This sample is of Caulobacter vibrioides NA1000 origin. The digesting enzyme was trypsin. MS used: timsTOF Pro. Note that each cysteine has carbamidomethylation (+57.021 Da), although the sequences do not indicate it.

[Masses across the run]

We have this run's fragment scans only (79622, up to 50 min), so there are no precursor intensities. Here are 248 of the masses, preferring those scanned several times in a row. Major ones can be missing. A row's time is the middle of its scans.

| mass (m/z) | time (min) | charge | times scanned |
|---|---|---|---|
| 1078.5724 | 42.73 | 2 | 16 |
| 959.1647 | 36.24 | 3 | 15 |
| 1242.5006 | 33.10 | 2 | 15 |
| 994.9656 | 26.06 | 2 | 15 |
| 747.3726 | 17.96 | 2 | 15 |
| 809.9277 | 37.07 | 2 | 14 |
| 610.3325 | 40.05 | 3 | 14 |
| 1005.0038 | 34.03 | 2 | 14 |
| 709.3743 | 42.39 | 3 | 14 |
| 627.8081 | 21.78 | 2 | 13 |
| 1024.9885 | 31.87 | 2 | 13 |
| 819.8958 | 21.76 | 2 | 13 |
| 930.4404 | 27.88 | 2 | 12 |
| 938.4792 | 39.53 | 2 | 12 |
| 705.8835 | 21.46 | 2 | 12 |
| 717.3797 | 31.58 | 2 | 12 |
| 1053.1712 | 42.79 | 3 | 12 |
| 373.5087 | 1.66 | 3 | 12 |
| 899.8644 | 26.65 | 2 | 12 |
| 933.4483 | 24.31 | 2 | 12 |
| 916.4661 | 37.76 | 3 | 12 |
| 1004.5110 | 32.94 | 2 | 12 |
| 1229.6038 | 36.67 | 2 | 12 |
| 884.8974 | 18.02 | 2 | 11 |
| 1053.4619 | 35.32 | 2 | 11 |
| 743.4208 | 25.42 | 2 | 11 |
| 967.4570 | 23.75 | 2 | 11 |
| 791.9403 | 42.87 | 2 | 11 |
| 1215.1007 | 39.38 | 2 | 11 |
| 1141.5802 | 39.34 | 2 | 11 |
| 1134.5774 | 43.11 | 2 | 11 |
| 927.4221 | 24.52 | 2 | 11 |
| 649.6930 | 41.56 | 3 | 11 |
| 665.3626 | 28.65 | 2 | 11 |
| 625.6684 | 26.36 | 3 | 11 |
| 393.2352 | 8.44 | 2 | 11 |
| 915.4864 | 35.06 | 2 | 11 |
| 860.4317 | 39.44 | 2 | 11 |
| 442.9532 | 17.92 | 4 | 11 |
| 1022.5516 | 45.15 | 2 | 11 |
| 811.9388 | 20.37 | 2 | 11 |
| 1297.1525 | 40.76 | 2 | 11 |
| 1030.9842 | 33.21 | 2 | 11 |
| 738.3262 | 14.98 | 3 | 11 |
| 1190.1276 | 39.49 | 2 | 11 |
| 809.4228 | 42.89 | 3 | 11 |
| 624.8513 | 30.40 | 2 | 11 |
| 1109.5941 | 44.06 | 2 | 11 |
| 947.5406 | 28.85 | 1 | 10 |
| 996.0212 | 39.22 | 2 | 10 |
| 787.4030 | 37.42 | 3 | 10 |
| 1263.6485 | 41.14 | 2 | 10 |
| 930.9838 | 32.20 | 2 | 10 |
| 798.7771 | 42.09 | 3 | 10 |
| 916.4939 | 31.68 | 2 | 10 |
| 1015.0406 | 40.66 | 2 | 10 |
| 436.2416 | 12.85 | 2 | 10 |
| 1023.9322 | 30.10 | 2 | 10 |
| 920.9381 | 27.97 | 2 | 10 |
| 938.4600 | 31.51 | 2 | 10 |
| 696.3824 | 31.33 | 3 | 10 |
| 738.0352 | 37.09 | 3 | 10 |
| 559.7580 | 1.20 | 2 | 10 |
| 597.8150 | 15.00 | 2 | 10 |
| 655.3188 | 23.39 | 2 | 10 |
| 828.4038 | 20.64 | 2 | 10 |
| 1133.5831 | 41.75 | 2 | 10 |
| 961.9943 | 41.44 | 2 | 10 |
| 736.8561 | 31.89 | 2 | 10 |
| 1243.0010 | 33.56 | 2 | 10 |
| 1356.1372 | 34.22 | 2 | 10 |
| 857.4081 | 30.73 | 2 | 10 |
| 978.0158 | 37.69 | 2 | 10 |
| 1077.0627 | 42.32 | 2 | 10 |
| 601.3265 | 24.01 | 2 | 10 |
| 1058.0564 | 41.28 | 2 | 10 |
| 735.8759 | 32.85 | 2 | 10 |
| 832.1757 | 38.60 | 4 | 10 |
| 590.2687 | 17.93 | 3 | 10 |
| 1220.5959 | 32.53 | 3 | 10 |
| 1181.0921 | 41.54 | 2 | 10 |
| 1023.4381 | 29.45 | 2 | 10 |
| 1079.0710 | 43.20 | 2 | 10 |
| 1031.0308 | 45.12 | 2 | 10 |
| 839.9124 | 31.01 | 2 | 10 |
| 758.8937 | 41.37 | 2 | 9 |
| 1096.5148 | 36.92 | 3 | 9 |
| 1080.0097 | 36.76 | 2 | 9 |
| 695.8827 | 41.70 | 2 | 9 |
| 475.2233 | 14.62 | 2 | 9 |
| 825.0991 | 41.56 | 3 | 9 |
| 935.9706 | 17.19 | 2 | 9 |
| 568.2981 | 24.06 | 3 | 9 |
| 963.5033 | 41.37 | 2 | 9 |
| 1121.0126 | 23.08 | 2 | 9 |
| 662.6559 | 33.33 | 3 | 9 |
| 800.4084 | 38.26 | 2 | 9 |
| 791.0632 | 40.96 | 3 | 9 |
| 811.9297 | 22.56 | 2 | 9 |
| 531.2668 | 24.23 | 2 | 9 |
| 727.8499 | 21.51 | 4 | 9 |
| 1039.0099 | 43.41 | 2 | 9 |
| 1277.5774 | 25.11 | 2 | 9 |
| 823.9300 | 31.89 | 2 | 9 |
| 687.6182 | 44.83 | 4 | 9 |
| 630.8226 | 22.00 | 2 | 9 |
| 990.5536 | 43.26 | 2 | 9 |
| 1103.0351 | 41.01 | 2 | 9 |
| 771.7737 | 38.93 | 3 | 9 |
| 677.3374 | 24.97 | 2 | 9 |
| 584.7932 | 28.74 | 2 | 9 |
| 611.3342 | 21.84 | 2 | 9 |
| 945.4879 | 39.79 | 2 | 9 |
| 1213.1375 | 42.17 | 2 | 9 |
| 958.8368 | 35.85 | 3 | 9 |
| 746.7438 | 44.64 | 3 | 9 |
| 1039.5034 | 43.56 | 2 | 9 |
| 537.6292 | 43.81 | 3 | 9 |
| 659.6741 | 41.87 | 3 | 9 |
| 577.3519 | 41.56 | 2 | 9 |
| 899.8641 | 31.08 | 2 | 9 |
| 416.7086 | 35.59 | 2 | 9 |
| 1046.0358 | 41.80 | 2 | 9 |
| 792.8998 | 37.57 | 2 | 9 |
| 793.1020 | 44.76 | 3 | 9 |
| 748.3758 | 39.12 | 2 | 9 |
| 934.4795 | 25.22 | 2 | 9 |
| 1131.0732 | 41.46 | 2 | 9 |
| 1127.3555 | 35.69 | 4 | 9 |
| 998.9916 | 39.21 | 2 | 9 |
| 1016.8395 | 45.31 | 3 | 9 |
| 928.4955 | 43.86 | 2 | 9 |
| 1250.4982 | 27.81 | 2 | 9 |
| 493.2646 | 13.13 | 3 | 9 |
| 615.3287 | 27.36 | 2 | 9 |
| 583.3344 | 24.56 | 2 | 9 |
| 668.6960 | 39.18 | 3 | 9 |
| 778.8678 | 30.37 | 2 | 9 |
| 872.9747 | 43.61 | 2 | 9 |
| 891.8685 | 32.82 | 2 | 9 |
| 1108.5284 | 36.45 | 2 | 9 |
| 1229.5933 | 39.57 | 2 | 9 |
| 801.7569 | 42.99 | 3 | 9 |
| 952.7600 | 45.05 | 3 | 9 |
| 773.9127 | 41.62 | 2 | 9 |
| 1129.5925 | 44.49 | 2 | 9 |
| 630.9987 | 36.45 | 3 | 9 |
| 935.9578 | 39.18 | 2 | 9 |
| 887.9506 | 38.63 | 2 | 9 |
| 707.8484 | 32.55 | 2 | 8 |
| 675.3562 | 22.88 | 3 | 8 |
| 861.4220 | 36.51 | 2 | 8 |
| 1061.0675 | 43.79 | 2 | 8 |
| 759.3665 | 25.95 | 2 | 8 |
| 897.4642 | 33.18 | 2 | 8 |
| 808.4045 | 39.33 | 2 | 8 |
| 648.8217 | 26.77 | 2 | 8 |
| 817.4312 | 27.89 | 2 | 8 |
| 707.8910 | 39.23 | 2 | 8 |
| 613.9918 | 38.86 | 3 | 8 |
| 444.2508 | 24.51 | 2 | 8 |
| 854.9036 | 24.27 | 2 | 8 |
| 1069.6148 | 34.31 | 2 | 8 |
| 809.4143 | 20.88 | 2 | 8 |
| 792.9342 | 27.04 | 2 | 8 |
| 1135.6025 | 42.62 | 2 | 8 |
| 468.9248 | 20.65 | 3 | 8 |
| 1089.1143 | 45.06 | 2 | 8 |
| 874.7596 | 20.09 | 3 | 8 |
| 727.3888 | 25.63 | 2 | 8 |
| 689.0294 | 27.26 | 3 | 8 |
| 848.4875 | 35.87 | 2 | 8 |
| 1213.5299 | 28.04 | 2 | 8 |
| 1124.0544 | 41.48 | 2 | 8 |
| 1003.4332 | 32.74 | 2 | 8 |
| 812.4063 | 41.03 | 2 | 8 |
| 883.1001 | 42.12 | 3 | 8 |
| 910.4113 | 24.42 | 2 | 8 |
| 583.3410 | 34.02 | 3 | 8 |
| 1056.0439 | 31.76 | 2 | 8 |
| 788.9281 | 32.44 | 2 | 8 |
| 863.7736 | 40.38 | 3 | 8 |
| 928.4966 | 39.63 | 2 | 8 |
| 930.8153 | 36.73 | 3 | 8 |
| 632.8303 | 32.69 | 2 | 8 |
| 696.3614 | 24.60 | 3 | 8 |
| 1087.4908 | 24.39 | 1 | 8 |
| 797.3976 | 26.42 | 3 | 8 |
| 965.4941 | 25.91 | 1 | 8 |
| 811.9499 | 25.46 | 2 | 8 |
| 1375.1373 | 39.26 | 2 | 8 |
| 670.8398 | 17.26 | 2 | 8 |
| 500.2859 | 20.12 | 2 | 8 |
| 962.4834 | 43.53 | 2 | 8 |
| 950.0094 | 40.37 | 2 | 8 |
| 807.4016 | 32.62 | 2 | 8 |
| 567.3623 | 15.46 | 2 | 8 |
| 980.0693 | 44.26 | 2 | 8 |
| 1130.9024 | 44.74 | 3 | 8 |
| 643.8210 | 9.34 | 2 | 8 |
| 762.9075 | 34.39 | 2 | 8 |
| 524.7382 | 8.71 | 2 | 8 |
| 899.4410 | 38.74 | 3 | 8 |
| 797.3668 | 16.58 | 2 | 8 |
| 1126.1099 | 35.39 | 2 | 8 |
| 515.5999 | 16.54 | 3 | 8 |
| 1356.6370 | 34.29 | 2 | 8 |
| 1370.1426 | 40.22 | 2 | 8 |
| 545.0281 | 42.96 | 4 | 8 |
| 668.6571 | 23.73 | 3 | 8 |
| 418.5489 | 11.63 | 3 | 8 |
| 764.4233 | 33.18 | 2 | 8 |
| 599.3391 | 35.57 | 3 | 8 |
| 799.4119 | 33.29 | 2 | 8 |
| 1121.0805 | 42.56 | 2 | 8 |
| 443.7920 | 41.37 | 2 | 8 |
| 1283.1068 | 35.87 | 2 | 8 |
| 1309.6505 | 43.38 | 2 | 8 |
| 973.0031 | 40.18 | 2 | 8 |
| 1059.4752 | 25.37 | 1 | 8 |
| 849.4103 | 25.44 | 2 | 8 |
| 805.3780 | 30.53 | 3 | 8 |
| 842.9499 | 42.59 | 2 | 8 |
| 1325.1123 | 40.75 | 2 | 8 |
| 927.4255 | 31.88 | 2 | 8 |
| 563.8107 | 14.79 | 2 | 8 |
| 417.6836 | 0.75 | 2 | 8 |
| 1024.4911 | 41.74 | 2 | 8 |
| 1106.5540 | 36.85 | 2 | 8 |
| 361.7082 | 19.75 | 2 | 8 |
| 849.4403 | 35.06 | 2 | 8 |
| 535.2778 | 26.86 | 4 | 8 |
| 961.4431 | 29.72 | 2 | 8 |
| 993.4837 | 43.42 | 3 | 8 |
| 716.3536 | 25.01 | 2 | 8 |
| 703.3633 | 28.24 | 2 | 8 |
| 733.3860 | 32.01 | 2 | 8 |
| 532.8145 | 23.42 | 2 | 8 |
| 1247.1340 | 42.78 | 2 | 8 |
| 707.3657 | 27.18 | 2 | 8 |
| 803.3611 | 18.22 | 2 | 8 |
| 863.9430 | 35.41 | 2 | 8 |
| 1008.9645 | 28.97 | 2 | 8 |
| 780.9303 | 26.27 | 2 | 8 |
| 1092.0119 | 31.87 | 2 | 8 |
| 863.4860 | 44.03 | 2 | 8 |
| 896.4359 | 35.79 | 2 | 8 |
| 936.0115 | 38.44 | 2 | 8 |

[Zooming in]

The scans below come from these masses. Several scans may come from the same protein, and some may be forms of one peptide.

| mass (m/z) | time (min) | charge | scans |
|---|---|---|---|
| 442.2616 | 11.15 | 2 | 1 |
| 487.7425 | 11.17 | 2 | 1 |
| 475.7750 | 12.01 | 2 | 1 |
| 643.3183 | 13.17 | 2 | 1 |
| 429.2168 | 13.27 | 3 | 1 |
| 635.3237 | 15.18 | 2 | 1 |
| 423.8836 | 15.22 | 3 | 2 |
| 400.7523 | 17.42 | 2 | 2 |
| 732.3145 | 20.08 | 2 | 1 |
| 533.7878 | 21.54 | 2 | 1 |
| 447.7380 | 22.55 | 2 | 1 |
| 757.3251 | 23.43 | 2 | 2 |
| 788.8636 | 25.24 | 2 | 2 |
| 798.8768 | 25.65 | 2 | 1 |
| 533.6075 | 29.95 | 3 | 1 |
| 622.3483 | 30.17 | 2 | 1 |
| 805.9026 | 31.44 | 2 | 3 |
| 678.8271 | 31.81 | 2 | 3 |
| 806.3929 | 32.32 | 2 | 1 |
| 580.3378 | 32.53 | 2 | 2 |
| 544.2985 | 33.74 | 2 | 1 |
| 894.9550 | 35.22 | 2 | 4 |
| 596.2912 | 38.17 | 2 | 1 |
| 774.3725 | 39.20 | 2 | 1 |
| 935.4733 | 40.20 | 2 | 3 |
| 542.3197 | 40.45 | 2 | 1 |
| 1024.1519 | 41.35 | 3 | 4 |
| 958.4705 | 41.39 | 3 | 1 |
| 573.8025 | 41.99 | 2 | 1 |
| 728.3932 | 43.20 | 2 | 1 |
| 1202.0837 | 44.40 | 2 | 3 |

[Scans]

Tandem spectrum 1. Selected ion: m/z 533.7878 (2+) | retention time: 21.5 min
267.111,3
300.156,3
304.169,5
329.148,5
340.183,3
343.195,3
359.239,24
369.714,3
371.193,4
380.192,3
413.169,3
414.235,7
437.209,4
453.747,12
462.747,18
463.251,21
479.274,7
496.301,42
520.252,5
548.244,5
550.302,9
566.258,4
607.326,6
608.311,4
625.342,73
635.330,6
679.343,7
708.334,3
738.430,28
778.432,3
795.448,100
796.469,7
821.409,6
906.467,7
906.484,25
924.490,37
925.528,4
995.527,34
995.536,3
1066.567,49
Identified fragments: 359.24 y3 +LAR, 496.30 y4 +H, 625.34 y5 +E, 738.43 y6 +L, 369.71 y6(2+), 795.45 y7 +G, 924.49 y8 +E, 462.75 y8(2+), 995.53 y9 +A, 329.15 b4, 708.33 b7 +LEH, 821.41 b8 +L, 479.27 y4-17, 607.33 y5-18, 608.31 y5-17, 304.17 y5-18(2+), 778.43 y7-17, 906.48 y8-18, 453.75 y8-18(2+), 1066.57 precursor, 267.11 EH internal, 300.16 EGL internal, 371.19 AEGL internal, 380.19 LEH internal, 463.25 y8(2+) 13C
Proposed sequence: AAEGLEHLAR
Reliability: 0.99
From: Pilus assembly ATPase CpaE (cpaE, A0A0H3CAK9)

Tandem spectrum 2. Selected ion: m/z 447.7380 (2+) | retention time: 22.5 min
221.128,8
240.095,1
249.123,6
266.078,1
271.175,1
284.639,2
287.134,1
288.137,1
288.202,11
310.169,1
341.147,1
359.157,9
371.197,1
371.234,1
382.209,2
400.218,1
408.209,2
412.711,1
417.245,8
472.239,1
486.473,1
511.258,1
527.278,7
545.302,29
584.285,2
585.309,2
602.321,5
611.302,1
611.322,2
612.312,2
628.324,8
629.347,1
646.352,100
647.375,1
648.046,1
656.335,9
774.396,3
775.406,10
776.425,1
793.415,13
Identified fragments: 288.20 y2 +IR, 417.25 y3 +E, 545.30 y4 +Q, 646.35 y5 +T, 793.42 y6 +F, 249.12 b2 +TF, 271.18 y2-17, 400.22 y3-17, 775.41 y6-18, 221.13 a2, 341.15 TQE-18 internal, 359.16 TQE internal, 472.24 TQEI internal
Proposed sequence: TFTQEIR
Reliability: 0.70
Alternatives: TFTQELR (0.30)
From: TonB-dependent receptor (CCNA_01042, A0A0H3C705)

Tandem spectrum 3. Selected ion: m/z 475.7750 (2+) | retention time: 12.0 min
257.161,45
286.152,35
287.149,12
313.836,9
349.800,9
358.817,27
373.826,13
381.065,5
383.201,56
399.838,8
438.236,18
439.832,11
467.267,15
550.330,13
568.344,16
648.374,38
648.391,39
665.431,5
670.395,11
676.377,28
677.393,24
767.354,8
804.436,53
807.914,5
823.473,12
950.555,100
Identified fragments: 568.34 y5, 286.15 b2 +RE, 383.20 b3 +P, 676.38 b6 +PPV, 804.44 b7 +Q, 257.16 y2-18, 648.37 y6-17
Proposed sequence: REPPPVQK
Reliability: 0.98
From: Pilus assembly ATPase CpaE (cpaE, A0A0H3CAK9)

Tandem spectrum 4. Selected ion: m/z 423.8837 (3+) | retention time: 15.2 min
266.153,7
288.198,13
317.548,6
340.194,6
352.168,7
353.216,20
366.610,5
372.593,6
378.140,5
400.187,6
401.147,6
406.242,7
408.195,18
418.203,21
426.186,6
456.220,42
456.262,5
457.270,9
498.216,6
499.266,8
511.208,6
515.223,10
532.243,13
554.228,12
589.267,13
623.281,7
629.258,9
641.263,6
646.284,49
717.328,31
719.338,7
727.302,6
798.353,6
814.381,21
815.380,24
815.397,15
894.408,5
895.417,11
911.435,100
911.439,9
Identified fragments: 418.20 y4, 532.24 y5 +N, 589.27 y6 +G, 646.28 y7 +G, 717.33 y8 +A, 814.38 y9 +P, 911.44 y10 +P, 456.22 y10(2+), 456.26 b4, 400.19 y4-18, 515.22 y5-17, 629.26 y7-17, 894.41 y10-17
Proposed sequence: MVKPPAGGNEGGR
Reliability: 0.99
From: Ribosomal RNA large subunit methyltransferase E (rlmE, Q9A7V4)

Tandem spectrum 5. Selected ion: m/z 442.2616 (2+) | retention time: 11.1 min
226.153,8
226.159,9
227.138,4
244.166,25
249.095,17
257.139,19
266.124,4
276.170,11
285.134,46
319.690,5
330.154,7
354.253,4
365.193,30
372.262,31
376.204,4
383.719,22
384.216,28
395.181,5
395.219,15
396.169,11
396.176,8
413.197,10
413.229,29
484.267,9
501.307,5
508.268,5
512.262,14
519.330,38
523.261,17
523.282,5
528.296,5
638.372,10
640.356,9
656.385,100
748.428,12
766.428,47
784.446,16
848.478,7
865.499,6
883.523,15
Identified fragments: 244.17 y2 +PK, 372.26 y3 +K, 519.33 y4 +F, 656.39 y5 +H, 784.45 y6 +Q, 365.19 b3 +VQH, 512.26 b4 +F, 640.36 b5 +K, 226.15 y2-18, 227.14 y2-17, 354.25 y3-18, 384.22 y6-17(2+), 484.27 a4, 257.14 HF-28 internal, 266.12 QH internal, 276.17 FK internal, 285.13 HF internal, 413.23 HFK internal
Proposed sequence: VQHFKPK
Reliability: 0.99
From: Ribosomal RNA large subunit methyltransferase E (rlmE, Q9A7V4)

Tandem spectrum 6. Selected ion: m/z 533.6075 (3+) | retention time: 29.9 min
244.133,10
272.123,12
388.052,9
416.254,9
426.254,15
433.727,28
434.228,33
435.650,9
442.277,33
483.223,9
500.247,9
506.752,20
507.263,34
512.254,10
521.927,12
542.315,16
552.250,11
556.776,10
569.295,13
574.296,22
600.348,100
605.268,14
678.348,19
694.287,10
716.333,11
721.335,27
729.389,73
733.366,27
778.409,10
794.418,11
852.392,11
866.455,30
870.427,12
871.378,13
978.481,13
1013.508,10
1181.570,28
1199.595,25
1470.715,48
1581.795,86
Identified fragments: 442.28 y4, 600.35 y6 +GT, 729.39 y7 +E, 866.46 y8 +H, 433.73 y8(2+), 1013.51 y9 +F, 507.26 y9(2+), 1199.60 y10 +W, 678.35 y12(2+) +GV, 1470.72 y13 +D, 244.13 b2 +KD, 733.37 b6, 870.43 b7 +H, 500.25 b8(2+) +E, 1181.57 y10-18, 716.33 b6-17, 272.12 DGV internal
Proposed sequence: KDGVWFHEGTPIGR
Reliability: 0.99
From: DUF1285 domain-containing protein (CCNA_00411, A0A0H3C596)

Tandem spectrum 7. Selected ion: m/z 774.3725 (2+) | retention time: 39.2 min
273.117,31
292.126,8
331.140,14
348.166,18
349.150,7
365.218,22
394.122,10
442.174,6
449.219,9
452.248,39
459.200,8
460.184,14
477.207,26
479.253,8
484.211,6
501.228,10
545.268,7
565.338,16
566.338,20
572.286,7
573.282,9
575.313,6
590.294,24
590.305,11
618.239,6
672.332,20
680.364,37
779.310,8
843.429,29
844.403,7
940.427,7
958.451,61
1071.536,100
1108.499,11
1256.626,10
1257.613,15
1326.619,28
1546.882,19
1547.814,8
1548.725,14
Identified fragments: 365.22 y3 +FAK, 452.25 y4 +S, 565.34 y5 +L, 680.36 y6 +D, 843.43 y7 +Y, 958.45 y8 +D, 1071.54 y9 +I, 1256.63 y11 +GQ, 672.33 y12(2+) +S, 292.13 b3 +GFS, 349.15 b4 +G, 477.21 b5 +Q, 590.29 b6 +I, 940.43 y8-18, 1326.62 y12-17, 331.14 b4-18, 459.20 b5-18, 460.18 b5-17, 572.29 b6-18, 273.12 SGQ internal, 394.12 DYD internal
Proposed sequence: GFSGQIDYDLSFAK
Reliability: 0.99
From: TonB-dependent receptor (CCNA_01042, A0A0H3C705)

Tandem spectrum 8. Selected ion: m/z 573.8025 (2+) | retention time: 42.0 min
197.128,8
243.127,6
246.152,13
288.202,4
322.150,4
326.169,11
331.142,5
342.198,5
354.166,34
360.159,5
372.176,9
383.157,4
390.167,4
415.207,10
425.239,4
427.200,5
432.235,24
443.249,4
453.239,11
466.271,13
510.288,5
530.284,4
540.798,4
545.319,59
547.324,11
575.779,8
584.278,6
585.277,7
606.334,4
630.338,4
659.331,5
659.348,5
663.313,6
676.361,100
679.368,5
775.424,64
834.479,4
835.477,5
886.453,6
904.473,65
Identified fragments: 246.15 y2 +AR, 432.24 y3 +W, 545.32 y4 +L, 676.36 y5 +M, 775.42 y6 +V, 904.47 y7 +E, 372.18 b3 +ELE, 415.21 y3-17, 659.33 y5-17, 886.45 y7-18, 354.17 b3-18, 453.24 b4-18, 584.28 b5-18, 360.16 EVM internal
Proposed sequence: ELEVMLWAR
Reliability: 0.99
From: TonB-dependent receptor (CCNA_01042, A0A0H3C705)

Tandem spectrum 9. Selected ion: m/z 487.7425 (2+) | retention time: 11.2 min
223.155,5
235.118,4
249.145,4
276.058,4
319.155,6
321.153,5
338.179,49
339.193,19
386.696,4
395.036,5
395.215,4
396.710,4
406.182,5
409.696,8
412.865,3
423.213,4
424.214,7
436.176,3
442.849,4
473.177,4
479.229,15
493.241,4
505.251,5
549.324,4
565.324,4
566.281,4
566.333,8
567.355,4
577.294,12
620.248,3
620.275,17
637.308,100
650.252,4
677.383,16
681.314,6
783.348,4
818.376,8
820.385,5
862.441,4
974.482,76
Identified fragments: 338.18 y2 +YR, 681.31 y5 +EVD, 818.38 y6 +H, 409.70 y6(2+), 423.21 b3 +RHE, 637.31 b5 +VD, 319.16 b5(2+), 321.15 y2-17, 436.18 y3-17, 406.18 b3-17, 505.25 b4-17, 620.28 b5-17, 783.35 b6-17, 395.22 a3, 479.23 precursor-17(2+), 974.48 precursor
Proposed sequence: RHEVDYR
Reliability: 0.99
From: Thioesterase (CCNA_02592, A0A0H3CAX7)

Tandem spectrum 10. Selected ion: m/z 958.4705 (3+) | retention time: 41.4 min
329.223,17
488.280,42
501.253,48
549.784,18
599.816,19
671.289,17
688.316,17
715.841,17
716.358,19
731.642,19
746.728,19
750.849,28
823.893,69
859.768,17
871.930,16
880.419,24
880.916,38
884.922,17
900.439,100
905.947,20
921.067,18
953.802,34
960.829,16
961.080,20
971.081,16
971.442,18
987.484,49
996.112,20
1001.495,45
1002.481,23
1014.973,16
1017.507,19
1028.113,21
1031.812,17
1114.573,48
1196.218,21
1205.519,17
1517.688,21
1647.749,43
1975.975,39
Identified fragments: 488.28 y4, 900.44 y8, 1001.50 y9 +T, 501.25 y9(2+), 1114.57 y10 +L, 715.84 b14(2+), 1517.69 b15 +S, 880.42 b17(2+) +EI, 987.48 b19(2+) +LT, 750.85 b15-17(2+), 880.92 b17(2+) 13C
Proposed sequence: DYIAAVGDHGVGFQSEILTPEDAALER
Reliability: 0.60
From: Heme chaperone HemW (CCNA_00144, A0A0H3C631), if the peptide is right

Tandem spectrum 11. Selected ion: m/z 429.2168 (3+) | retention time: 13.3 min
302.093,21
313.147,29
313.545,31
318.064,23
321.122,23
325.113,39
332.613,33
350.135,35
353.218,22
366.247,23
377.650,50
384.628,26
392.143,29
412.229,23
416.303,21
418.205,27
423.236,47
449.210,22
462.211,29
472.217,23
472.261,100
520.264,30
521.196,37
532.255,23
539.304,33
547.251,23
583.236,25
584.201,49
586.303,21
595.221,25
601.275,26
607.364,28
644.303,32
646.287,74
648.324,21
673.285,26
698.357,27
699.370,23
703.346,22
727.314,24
Against scan 4, this peptide measures about 16.00 Da heavier. The peaks in common include scan 4's y4, y5 and y7. Moved by the same mass: that scan's b4 to 472.26.
Identified fragments: 418.21 y4, 532.26 y5 +N, 646.29 y7 +GG, 520.26 y11(2+), 472.26 b4, 547.25 b12-18(2+)
Proposed sequence: M[+15.9949]VKPPAGGNEGGR
Reliability: 0.90
From: Ribosomal RNA large subunit methyltransferase E (rlmE, Q9A7V4)

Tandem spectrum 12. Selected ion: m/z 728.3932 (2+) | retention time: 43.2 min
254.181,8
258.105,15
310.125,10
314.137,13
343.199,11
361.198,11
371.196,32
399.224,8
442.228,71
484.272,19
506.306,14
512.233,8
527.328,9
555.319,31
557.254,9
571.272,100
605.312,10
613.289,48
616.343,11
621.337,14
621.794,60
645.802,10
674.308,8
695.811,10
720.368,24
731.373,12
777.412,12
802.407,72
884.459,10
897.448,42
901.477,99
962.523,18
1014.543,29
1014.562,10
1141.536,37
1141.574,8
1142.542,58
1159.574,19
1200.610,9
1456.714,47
Identified fragments: 616.34 y5, 731.37 y6 +D, 802.41 y7 +A, 901.48 y8 +V, 1014.56 y9 +I, 1200.61 y11 +DA, 371.20 b4, 442.23 b5 +A, 555.32 b6 +I, 884.46 y8-17, 343.20 a4, 399.22 DAIV internal
Proposed sequence: ALADAIVADLEAQR
Reliability: 0.99
From: Heme chaperone HemW (CCNA_00144, A0A0H3C631)

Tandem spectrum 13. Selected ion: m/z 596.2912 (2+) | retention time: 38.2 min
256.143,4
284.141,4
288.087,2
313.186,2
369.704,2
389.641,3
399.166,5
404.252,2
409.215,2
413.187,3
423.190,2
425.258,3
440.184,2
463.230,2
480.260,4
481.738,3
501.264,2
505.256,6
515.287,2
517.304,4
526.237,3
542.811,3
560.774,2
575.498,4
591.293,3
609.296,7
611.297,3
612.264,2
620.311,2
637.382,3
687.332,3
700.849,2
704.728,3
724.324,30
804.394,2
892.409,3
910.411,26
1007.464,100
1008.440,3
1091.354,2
Identified fragments: 409.22 y3 +FSR, 480.26 y4 +A, 609.30 y5 +E, 724.32 y6 +D, 910.41 y7 +W, 1007.46 y8 +P, 560.77 y9(2+) +I, 463.23 y4-17, 591.29 y5-18, 892.41 y7-18, 256.14 PW-28 internal, 284.14 PW internal, 399.17 PWD internal
Proposed sequence: AIPWDEAFSR
Reliability: 0.99
From: NAD-dependent formate dehydrogenase alpha subunit (CCNA_01301, A0A0H3C930)

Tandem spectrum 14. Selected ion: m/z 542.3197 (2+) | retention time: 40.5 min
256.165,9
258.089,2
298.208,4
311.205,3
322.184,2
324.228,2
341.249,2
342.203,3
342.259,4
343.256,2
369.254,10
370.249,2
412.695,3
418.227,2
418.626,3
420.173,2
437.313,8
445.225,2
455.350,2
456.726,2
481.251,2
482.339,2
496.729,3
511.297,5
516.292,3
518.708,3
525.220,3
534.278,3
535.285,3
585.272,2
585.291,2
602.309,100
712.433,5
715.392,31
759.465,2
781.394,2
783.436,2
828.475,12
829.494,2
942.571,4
Identified fragments: 602.31 y5, 715.39 y6 +L, 828.48 y7 +L, 256.17 b3 +AAL, 369.25 b4 +L, 482.34 b5 +L, 585.27 y5-17, 258.09 PC internal, 324.23 LLP internal, 437.31 LLLP internal
Proposed sequence: AALLLPCLGR
Reliability: 0.90
From: NAD-dependent formate dehydrogenase alpha subunit (CCNA_01301, A0A0H3C930)

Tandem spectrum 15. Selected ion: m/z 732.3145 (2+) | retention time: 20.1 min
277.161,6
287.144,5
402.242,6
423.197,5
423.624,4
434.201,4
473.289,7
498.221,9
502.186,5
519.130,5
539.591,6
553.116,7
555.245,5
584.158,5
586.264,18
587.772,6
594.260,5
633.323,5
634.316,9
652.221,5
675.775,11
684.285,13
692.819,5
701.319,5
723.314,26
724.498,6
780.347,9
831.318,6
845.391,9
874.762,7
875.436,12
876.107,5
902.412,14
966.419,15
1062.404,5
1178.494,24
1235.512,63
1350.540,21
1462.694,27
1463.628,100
Identified fragments: 402.24 y3 +QVR, 473.29 y4 +A, 633.32 y5 +C, 780.35 y6 +M[+15.9949], 966.42 y8 +GE, 1178.49 y10 +PD, 1235.51 y11 +G, 1350.54 y12 +D, 675.78 y12(2+), 498.22 b5, 555.25 b6 +G, 684.29 b7 +E, 831.32 b8 +M[+15.9949], 1062.40 b10 +CA, 845.39 y7-64, 902.41 y8-64, 723.31 precursor-18(2+), 1463.63 precursor
Proposed sequence: IDGPDGEM[+15.9949]CAQVR
Reliability: 0.99
From: Thioesterase (CCNA_02592, A0A0H3CAX7)

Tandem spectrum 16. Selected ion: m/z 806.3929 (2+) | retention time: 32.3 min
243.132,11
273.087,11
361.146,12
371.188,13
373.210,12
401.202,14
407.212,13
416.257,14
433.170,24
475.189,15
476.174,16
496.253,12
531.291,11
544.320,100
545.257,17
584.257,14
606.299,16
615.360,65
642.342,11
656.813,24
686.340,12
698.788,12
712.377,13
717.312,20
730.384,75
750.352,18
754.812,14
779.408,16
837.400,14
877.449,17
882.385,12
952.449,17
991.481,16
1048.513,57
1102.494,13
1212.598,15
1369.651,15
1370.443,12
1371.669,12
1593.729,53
Identified fragments: 416.26 y3 +QLR, 544.32 y4 +Q, 615.36 y5 +A, 730.38 y6 +N[+0.9840], 877.45 y7 +F, 991.48 y8 +N, 496.25 y8(2+), 1048.51 y9 +G, 606.30 y10(2+) +Y, 656.81 y11(2+) +T, 1369.65 y12 +G, 243.13 b2 +IE, 401.20 b4 +GT, 882.39 b8, 717.31 b7-18
Proposed sequence: IEGTYGNFN[+0.9840]AQQLR
Reliability: 0.98
From: TonB-dependent receptor (CCNA_01042, A0A0H3C705)

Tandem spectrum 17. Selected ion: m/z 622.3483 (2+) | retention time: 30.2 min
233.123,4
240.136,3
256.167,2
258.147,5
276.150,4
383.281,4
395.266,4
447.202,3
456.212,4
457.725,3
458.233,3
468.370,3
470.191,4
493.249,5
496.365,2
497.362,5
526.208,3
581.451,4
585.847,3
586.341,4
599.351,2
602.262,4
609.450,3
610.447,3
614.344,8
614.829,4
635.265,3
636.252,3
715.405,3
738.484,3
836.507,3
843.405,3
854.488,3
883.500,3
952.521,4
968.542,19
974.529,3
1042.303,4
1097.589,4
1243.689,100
Identified fragments: 276.15 y2 +EK, 383.28 b3 +RLI, 496.37 b4 +L, 609.45 b5 +I, 738.48 b6 +E, 968.54 b8 +DD, 1097.59 b9 +E, 258.15 y2-18, 843.41 y7-18, 468.37 a4, 581.45 a5, 1243.69 precursor
Proposed sequence: RLILIEDDEK
Reliability: 0.99
From: Two-component response regulator protein (CCNA_01845, A0A0H3C8Y0)

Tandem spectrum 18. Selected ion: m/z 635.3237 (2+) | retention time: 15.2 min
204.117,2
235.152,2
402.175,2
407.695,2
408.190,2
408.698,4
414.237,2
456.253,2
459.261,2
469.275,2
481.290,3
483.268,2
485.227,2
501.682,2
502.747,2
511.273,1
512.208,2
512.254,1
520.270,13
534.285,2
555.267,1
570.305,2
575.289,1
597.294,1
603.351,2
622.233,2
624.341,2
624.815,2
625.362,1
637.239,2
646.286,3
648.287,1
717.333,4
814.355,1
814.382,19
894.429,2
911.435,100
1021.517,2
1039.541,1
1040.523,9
The same neutral mass as scan 4, at another charge and at about the same time. The peaks in common include scan 4's y7, y8, y9 and y10.
Identified fragments: 646.29 y7, 717.33 y8 +A, 814.38 y9 +P, 407.70 y9(2+), 911.44 y10 +P, 1039.54 y11 +K, 520.27 y11(2+), 1021.52 y11-18
Proposed sequence: MVKPPAGGNEGGR
Reliability: 0.90
From: Ribosomal RNA large subunit methyltransferase E (rlmE, Q9A7V4)

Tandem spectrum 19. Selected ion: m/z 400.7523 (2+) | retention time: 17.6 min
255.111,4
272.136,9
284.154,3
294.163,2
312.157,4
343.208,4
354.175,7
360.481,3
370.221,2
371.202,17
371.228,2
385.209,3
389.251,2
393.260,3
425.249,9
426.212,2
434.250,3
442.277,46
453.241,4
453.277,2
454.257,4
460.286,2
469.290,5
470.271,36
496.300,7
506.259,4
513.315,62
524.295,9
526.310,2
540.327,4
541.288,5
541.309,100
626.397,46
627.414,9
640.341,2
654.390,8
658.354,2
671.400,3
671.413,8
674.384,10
Identified fragments: 272.14 b2 +RD, 371.20 b3 +V, 470.27 b4 +V, 541.31 b5 +A, 654.39 b6 +I, 255.11 b2-17, 354.18 b3-17, 453.24 b4-17, 343.21 a3, 442.28 a4, 513.32 a5, 626.40 a6, 385.21 DVVA internal
Proposed sequence: RDVVAIK
Reliability: 0.90
From: Beta-barrel assembly machine (BAM) protein BamE (bamE, A0A0H3C826)

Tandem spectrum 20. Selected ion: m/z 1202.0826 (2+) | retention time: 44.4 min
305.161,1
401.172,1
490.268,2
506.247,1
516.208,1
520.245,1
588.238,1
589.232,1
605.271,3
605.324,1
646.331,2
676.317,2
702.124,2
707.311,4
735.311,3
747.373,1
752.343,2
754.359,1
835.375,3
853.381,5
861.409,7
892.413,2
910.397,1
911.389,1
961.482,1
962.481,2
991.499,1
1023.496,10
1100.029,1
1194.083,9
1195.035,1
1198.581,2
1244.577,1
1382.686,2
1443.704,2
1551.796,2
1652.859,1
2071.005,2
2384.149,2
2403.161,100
Identified fragments: 490.27 y4, 676.32 y6 +GE, 747.37 y7 +A, 861.41 y8 +N, 2071.01 y20, 1100.03 y21(2+) +Q, 605.27 b6, 752.34 b7 +F, 853.38 b8 +T, 910.40 b9 +G, 1023.50 b10 +L, 1443.70 b14, 588.24 b6-17, 735.31 b7-17, 835.38 b8-18, 305.16 a3, 2403.16 precursor
Proposed sequence: GFQSNAFTGLGYSLVNAGEESVR
Reliability: 0.99
From: TonB-dependent receptor (CCNA_01042, A0A0H3C705)

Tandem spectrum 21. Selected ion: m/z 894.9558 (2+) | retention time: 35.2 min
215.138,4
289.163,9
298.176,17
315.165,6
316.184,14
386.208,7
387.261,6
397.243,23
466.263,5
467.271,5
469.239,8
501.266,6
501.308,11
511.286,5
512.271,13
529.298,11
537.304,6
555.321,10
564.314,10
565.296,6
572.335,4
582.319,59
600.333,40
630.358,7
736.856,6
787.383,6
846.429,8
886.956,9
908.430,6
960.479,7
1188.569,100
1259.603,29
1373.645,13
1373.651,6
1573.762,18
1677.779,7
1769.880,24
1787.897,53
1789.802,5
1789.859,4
Identified fragments: no assignments
Proposed sequence: unidentified
Part of the spectrum fits: TLTVNAPMNSEELVNR (2+, m/z 894.45): 215.14 b2, 289.16 y2, 316.18 b3, 529.30 b5, 600.33 b6, 630.36 y5, 846.43 y7, 960.48 y8, 1188.57 y10, 1259.60 y11, 1373.65 y12, 1573.76 y14

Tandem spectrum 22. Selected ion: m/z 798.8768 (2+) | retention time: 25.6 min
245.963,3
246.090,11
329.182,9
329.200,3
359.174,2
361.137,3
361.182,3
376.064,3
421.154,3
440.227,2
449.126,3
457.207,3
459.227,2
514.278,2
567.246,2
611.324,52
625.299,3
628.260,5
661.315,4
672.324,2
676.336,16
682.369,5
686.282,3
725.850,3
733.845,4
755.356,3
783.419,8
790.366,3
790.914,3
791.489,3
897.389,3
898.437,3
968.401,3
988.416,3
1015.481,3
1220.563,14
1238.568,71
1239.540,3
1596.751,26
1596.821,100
Identified fragments: 514.28 y5, 611.32 y6 +P, 682.37 y7 +A, 783.42 y8 +T, 898.44 y9 +D, 1238.57 y12 +PQD, 676.34 y13(2+) +L, 246.09 b3 +GGM, 359.17 b4 +L, 440.23 y4-17, 1220.56 y12-18, 897.39 b9-18, 968.40 b10-18, 790.37 precursor-17(2+), 1596.75 precursor, 628.26 PQDDTA internal
Proposed sequence: GGMLPQDDTAPGQRPG
Reliability: 0.90
From: Beta-barrel assembly machine (BAM) protein BamE (bamE, A0A0H3C826)

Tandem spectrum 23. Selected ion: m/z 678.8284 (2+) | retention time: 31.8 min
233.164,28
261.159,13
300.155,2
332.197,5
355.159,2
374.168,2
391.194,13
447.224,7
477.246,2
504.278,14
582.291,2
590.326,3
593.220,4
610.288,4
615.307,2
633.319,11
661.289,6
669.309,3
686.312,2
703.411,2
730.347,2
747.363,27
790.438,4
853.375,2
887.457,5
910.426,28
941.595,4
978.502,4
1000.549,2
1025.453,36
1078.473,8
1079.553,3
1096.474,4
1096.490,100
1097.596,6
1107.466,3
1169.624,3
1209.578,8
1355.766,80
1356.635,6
Identified fragments: 391.19 y3 +SER, 504.28 y4 +I, 633.32 y5 +E, 747.36 y6 +N, 910.43 y7 +Y, 1025.45 y8 +D, 1096.49 y9 +A, 1209.58 y10 +I, 261.16 b2 +FI, 332.20 b3 +A, 447.22 b4 +D, 610.29 b5 +Y, 853.38 b7 +NE, 374.17 y3-17, 615.31 y5-18, 1078.47 y9-18, 233.16 a2, 582.29 a5, 1356.64 precursor, 300.16 IAD internal
Proposed sequence: FIADYNEISER
Reliability: 0.99
From: TonB-dependent receptor (CCNA_01042, A0A0H3C705)
Another precursor seems to contribute: M[+15.9949]ETGMSLLNSTR (2+, m/z 678.32): 477.25 y4, 590.33 y5, 703.41 y6, 790.44 y7, 978.50 y9, 1079.55 y10

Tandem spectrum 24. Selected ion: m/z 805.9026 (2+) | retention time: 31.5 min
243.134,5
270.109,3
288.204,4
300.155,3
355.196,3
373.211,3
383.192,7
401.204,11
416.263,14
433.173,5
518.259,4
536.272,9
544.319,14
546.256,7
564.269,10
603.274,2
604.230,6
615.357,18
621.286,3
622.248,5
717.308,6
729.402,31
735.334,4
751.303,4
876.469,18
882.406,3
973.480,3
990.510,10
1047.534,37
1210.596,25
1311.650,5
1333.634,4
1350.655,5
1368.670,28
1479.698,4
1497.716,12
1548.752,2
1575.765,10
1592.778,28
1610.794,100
Against scan 16, the neutral mass is about 0.98 Da lighter. Recurring here: that scan's b2, b4, y3, y4 and y5. Shifted by that mass: scan 16's y6 to 729.40, y7 to 876.47, y8 to 990.51, y9 to 1047.53, y12 to 1368.67.
Identified fragments: 288.20 y2 +LR, 416.26 y3 +Q, 544.32 y4 +Q, 615.36 y5 +A, 729.40 y6 +N, 876.47 y7 +F, 990.51 y8 +N, 1047.53 y9 +G, 1210.60 y10 +Y, 1311.65 y11 +T, 1368.67 y12 +G, 1497.72 y13 +E, 243.13 b2 +IE, 300.16 b3 +G, 401.20 b4 +T, 564.27 b5 +Y, 621.29 b6 +G, 735.33 b7 +N, 882.41 b8 +F, 973.48 y8-17, 1350.66 y12-18, 1479.70 y13-18, 383.19 b4-18, 546.26 b5-18, 603.27 b6-18, 717.31 b7-18, 373.21 a4, 536.27 a5, 1610.79 precursor
Proposed sequence: IEGTYGNFNAQQLR
Reliability: 0.99
From: TonB-dependent receptor (CCNA_01042, A0A0H3C705)

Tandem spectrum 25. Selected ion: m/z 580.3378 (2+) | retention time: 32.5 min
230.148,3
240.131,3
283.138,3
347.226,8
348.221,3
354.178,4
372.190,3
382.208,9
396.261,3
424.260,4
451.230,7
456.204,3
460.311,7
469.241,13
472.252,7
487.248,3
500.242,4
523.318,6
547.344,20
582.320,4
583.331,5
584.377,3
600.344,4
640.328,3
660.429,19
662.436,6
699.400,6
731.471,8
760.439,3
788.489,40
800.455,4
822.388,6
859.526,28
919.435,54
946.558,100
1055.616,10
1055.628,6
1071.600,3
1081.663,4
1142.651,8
Identified fragments: 347.23 y3 +VTK, 460.31 y4 +I, 547.34 y5 +S, 660.43 y6 +I, 731.47 y7 +A, 788.49 y8 +G, 859.53 y9 +A, 946.56 y10 +S, 523.32 y11(2+) +V, 372.19 b4, 500.24 b6 +GA, 230.15 y2-18, 283.14 b3-18, 354.18 b4-18, 472.25 a6
Proposed sequence: NVSAGAISIVTK
Reliability: 0.99
From: TonB-dependent receptor (CCNA_01042, A0A0H3C705)

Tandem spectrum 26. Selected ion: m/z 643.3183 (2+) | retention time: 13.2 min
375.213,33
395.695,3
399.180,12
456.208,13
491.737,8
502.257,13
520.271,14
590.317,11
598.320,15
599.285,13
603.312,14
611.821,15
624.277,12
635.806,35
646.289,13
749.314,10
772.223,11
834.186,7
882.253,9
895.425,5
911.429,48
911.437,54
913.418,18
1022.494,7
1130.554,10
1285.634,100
Compared with scan 18, the neutral mass is about 15.99 Da heavier. Recurring here: that scan's y7, y10 and y11(2+).
Identified fragments: 646.29 y7, 911.44 y10 +PPA, 520.27 y11(2+) +K, 375.21 b3 +M[+15.9949]VK, 399.18 y9-17(2+), 1022.49 y11-17, 1285.63 precursor
Proposed sequence: M[+15.9949]VKPPAGGNEGGR
Reliability: 0.90
From: Ribosomal RNA large subunit methyltransferase E (rlmE, Q9A7V4)

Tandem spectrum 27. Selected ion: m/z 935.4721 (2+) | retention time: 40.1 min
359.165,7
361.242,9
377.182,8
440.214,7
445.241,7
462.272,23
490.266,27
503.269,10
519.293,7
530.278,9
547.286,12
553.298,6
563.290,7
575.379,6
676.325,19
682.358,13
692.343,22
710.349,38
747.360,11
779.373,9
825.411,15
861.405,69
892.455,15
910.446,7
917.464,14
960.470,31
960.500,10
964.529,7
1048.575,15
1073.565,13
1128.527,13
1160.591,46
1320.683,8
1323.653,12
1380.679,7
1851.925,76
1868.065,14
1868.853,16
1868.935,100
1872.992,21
Against scan 20, the neutral mass is about 533.22 Da lighter. The peaks in common include scan 20's y6, y7 and y8. Moved by the same mass: that scan's b9 to 377.18 (b4 here), b10 to 490.27 (b5 here).
Identified fragments: 676.33 y6, 747.36 y7 +A, 861.41 y8 +N, 960.47 y9 +V, 1073.57 y10 +L, 1160.59 y11 +S, 1323.65 y12 +Y, 377.18 b4, 490.27 b5 +L, 547.29 b6 +G, 710.35 b7 +Y, 1380.68 b14, 692.34 b7-18, 779.37 b8-18, 892.46 b9-18, 462.27 a5, 519.29 a6, 682.36 a7
Proposed sequence: AFTGLGYSLVNAGEESVR
Reliability: 0.99
From: TonB-dependent receptor (CCNA_01042, A0A0H3C705)

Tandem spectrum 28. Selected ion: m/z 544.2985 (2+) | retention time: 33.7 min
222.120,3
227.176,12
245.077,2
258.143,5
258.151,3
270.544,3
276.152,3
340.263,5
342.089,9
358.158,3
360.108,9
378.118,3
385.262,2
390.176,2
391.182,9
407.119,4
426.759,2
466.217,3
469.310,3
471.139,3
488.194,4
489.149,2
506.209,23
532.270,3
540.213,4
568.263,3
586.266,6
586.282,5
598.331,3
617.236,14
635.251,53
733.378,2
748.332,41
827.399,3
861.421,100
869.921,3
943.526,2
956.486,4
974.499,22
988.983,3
Relative to scan 17, this peptide measures about 156.10 Da lighter. The peaks in common include that scan's y2. Shifted by that mass: scan 17's b3 to 227.18 (b2 here), b4 to 340.26 (b3 here).
Identified fragments: 276.15 y2 +EK, 391.18 y3 +D, 506.21 y4 +D, 635.25 y5 +E, 748.33 y6 +I, 861.42 y7 +L, 974.50 y8 +I, 227.18 b2 +LI, 340.26 b3 +L, 258.14 y2-18, 488.19 y4-18, 617.24 y5-18, 956.49 y8-18, 245.08 ED internal, 358.16 IED internal, 489.15 EDDE internal
Proposed sequence: LILIEDDEK
Reliability: 0.99
From: Two-component response regulator protein (CCNA_01845, A0A0H3C8Y0)

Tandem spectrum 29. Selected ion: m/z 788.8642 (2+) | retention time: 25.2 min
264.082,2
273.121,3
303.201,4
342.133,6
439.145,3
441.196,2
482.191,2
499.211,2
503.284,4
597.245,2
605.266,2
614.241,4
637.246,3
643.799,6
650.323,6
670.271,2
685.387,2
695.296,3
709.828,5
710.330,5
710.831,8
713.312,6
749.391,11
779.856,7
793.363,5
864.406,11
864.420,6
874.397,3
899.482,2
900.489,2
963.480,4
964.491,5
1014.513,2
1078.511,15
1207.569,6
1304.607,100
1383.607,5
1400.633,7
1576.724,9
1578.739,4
Identified fragments: 303.20 y3 +GVK, 503.28 y5 +EA, 650.32 y6 +M[+15.9949], 749.39 y7 +V, 864.41 y8 +D, 963.48 y9 +V, 1078.51 y10 +D, 1207.57 y11 +E, 1304.61 y12 +P, 709.83 y13(2+) +N, 273.12 b3 +SAN, 499.21 b5 +PE, 614.24 b6 +D, 713.31 b7 +V, 685.39 y7-64, 899.48 y9-64, 1014.51 y10-64, 643.80 y12-18(2+), 1400.63 y13-18, 482.19 b5-17, 695.30 b7-18, 779.86 precursor-18(2+), 1576.72 precursor, 342.13 PED internal, 441.20 PEDV internal, 710.33 y13(2+) 13C, 710.83 y13(2+) 13C2, 900.49 y9-64 13C
Proposed sequence: SANPEDVDVM[+15.9949]EAGVK
Reliability: 0.99
From: TonB-dependent receptor (CCNA_01042, A0A0H3C705)

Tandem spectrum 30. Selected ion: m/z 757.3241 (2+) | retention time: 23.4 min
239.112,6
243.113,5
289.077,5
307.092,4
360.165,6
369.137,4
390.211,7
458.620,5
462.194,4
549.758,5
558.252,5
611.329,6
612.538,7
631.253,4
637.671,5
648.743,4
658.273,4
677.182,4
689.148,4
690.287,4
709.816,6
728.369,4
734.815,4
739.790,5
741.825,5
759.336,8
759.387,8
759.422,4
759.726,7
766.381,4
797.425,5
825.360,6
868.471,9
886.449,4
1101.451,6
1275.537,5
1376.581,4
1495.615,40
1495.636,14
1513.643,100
Identified fragments: 825.36 y7, 1101.45 y9 +FE, 1275.54 y11 +SS, 1376.58 y12 +T, 239.11 b2 +HT, 648.74 b11(2+), 1513.64 precursor
Proposed sequence: HTSSFEFCENGAK
Reliability: 0.90
From: NAD-dependent formate dehydrogenase alpha subunit (CCNA_01301, A0A0H3C930)

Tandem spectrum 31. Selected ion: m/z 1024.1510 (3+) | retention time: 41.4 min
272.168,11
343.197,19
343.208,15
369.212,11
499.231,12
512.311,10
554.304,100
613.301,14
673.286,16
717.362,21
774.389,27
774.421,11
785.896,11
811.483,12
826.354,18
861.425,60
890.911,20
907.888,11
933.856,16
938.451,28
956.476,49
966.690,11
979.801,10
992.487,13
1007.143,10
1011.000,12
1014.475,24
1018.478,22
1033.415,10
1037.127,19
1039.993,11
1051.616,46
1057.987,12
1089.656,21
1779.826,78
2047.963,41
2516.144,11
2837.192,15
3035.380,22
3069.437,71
Identified fragments: 272.17 y2 +PR, 343.21 y3 +A, 554.30 y5 +PN, 717.36 y6 +Y, 774.39 y7 +G, 861.43 y8 +S, 1779.83 y17, 1014.48 y19(2+) +TF, 1057.99 y20(2+) +S, 673.29 b6, 956.48 b9 +GLI, 826.35 b8-17, 938.45 b9-18, 1018.48 precursor-17(3+), 369.21 PTVA internal
Proposed sequence: NLTNDDGLISTFPTVAQDGSYSGYPNAPR
Reliability: 0.90
From: TonB-dependent receptor (CCNA_01042, A0A0H3C705)

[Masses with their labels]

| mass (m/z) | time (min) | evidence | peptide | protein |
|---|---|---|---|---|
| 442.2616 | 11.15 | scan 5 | VQHFKPK | rlmE |
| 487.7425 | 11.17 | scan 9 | RHEVDYR | Thioesterase (A0A0H3CAX7) |
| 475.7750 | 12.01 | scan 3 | REPPPVQK | cpaE |
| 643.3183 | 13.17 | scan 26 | M[+15.9949]VKPPAGGNEGGR | rlmE |
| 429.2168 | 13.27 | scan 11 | M[+15.9949]VKPPAGGNEGGR | rlmE |
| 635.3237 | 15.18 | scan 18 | MVKPPAGGNEGGR | rlmE |
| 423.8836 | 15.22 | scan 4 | MVKPPAGGNEGGR | rlmE |
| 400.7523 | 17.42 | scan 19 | RDVVAIK | bamE |
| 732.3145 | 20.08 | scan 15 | IDGPDGEM[+15.9949]CAQVR | Thioesterase (A0A0H3CAX7) |
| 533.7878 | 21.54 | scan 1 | AAEGLEHLAR | cpaE |
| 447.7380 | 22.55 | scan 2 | TFTQEIR (I or L uncertain) | TonB-dependent receptor (A0A0H3C705) |
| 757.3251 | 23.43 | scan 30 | HTSSFEFCENGAK | NAD-dependent formate dehydrogenase alpha subunit (A0A0H3C930) |
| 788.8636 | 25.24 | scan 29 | SANPEDVDVM[+15.9949]EAGVK | TonB-dependent receptor (A0A0H3C705) |
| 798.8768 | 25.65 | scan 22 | GGMLPQDDTAPGQRPG | bamE |
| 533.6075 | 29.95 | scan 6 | KDGVWFHEGTPIGR | DUF1285 domain-containing protein (A0A0H3C596) |
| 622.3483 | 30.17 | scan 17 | RLILIEDDEK | Two-component response regulator protein (A0A0H3C8Y0) |
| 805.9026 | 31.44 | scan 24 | IEGTYGNFNAQQLR | TonB-dependent receptor (A0A0H3C705) |
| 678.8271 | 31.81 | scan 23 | FIADYNEISER | TonB-dependent receptor (A0A0H3C705) |
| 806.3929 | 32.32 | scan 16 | IEGTYGNFN[+0.9840]AQQLR | TonB-dependent receptor (A0A0H3C705) |
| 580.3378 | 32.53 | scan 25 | NVSAGAISIVTK | TonB-dependent receptor (A0A0H3C705) |
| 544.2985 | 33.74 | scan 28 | LILIEDDEK | Two-component response regulator protein (A0A0H3C8Y0) |
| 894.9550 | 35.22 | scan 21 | unknown | - |
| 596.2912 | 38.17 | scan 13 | AIPWDEAFSR | NAD-dependent formate dehydrogenase alpha subunit (A0A0H3C930) |
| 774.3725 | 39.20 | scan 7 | GFSGQIDYDLSFAK | TonB-dependent receptor (A0A0H3C705) |
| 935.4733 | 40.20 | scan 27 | AFTGLGYSLVNAGEESVR | TonB-dependent receptor (A0A0H3C705) |
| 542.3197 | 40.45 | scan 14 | AALLLPCLGR | NAD-dependent formate dehydrogenase alpha subunit (A0A0H3C930) |
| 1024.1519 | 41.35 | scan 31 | NLTNDDGLISTFPTVAQDGSYSGYPNAPR | TonB-dependent receptor (A0A0H3C705) |
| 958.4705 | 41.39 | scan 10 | DYIAAVGDHGVGFQSEILTPEDAALER (uncertain) | Heme chaperone HemW (A0A0H3C631), if the peptide is right |
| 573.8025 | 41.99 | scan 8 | ELEVMLWAR | TonB-dependent receptor (A0A0H3C705) |
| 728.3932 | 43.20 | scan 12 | ALADAIVADLEAQR | Heme chaperone HemW (A0A0H3C631) |
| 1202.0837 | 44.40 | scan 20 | GFQSNAFTGLGYSLVNAGEESVR | TonB-dependent receptor (A0A0H3C705) |

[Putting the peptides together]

- Scans 1 and 3: 2 peptides of Pilus assembly ATPase CpaE (cpaE, A0A0H3CAK9). These scans cover residues 485-494 and 499-506 of its 517 residues.
- Scans 2, 7, 8, 16, 20, 23, 24, 25, 27, 29 and 31: 10 peptides of TonB-dependent receptor (CCNA_01042, A0A0H3C705). These scans cover residues 149-160, 170-183, 242-252, 301-314, 350-356, 601-615, 634-656 and 784-821 of its 831 residues.
- Scans 4, 5, 11, 18 and 26: 2 peptides of Ribosomal RNA large subunit methyltransferase E (rlmE, Q9A7V4). These scans cover residues 1-13 and 201-207 of its 226 residues.
- Scans 9 and 15: 2 peptides of Thioesterase (CCNA_02592, A0A0H3CAX7). These scans cover residues 64-70 and 99-111 of its 139 residues.
- Scans 13, 14 and 30: 3 peptides of NAD-dependent formate dehydrogenase alpha subunit (CCNA_01301, A0A0H3C930). These scans cover residues 63-75, 128-137 and 502-511 of its 762 residues.
- Scans 17 and 28: 2 peptides of Two-component response regulator protein (CCNA_01845, A0A0H3C8Y0). These scans cover residues 6-15 of its 177 residues.
- Scans 19 and 22: 2 peptides of Beta-barrel assembly machine (BAM) protein BamE (bamE, A0A0H3C826). These scans cover residues 88-94 and 143-158 of its 160 residues.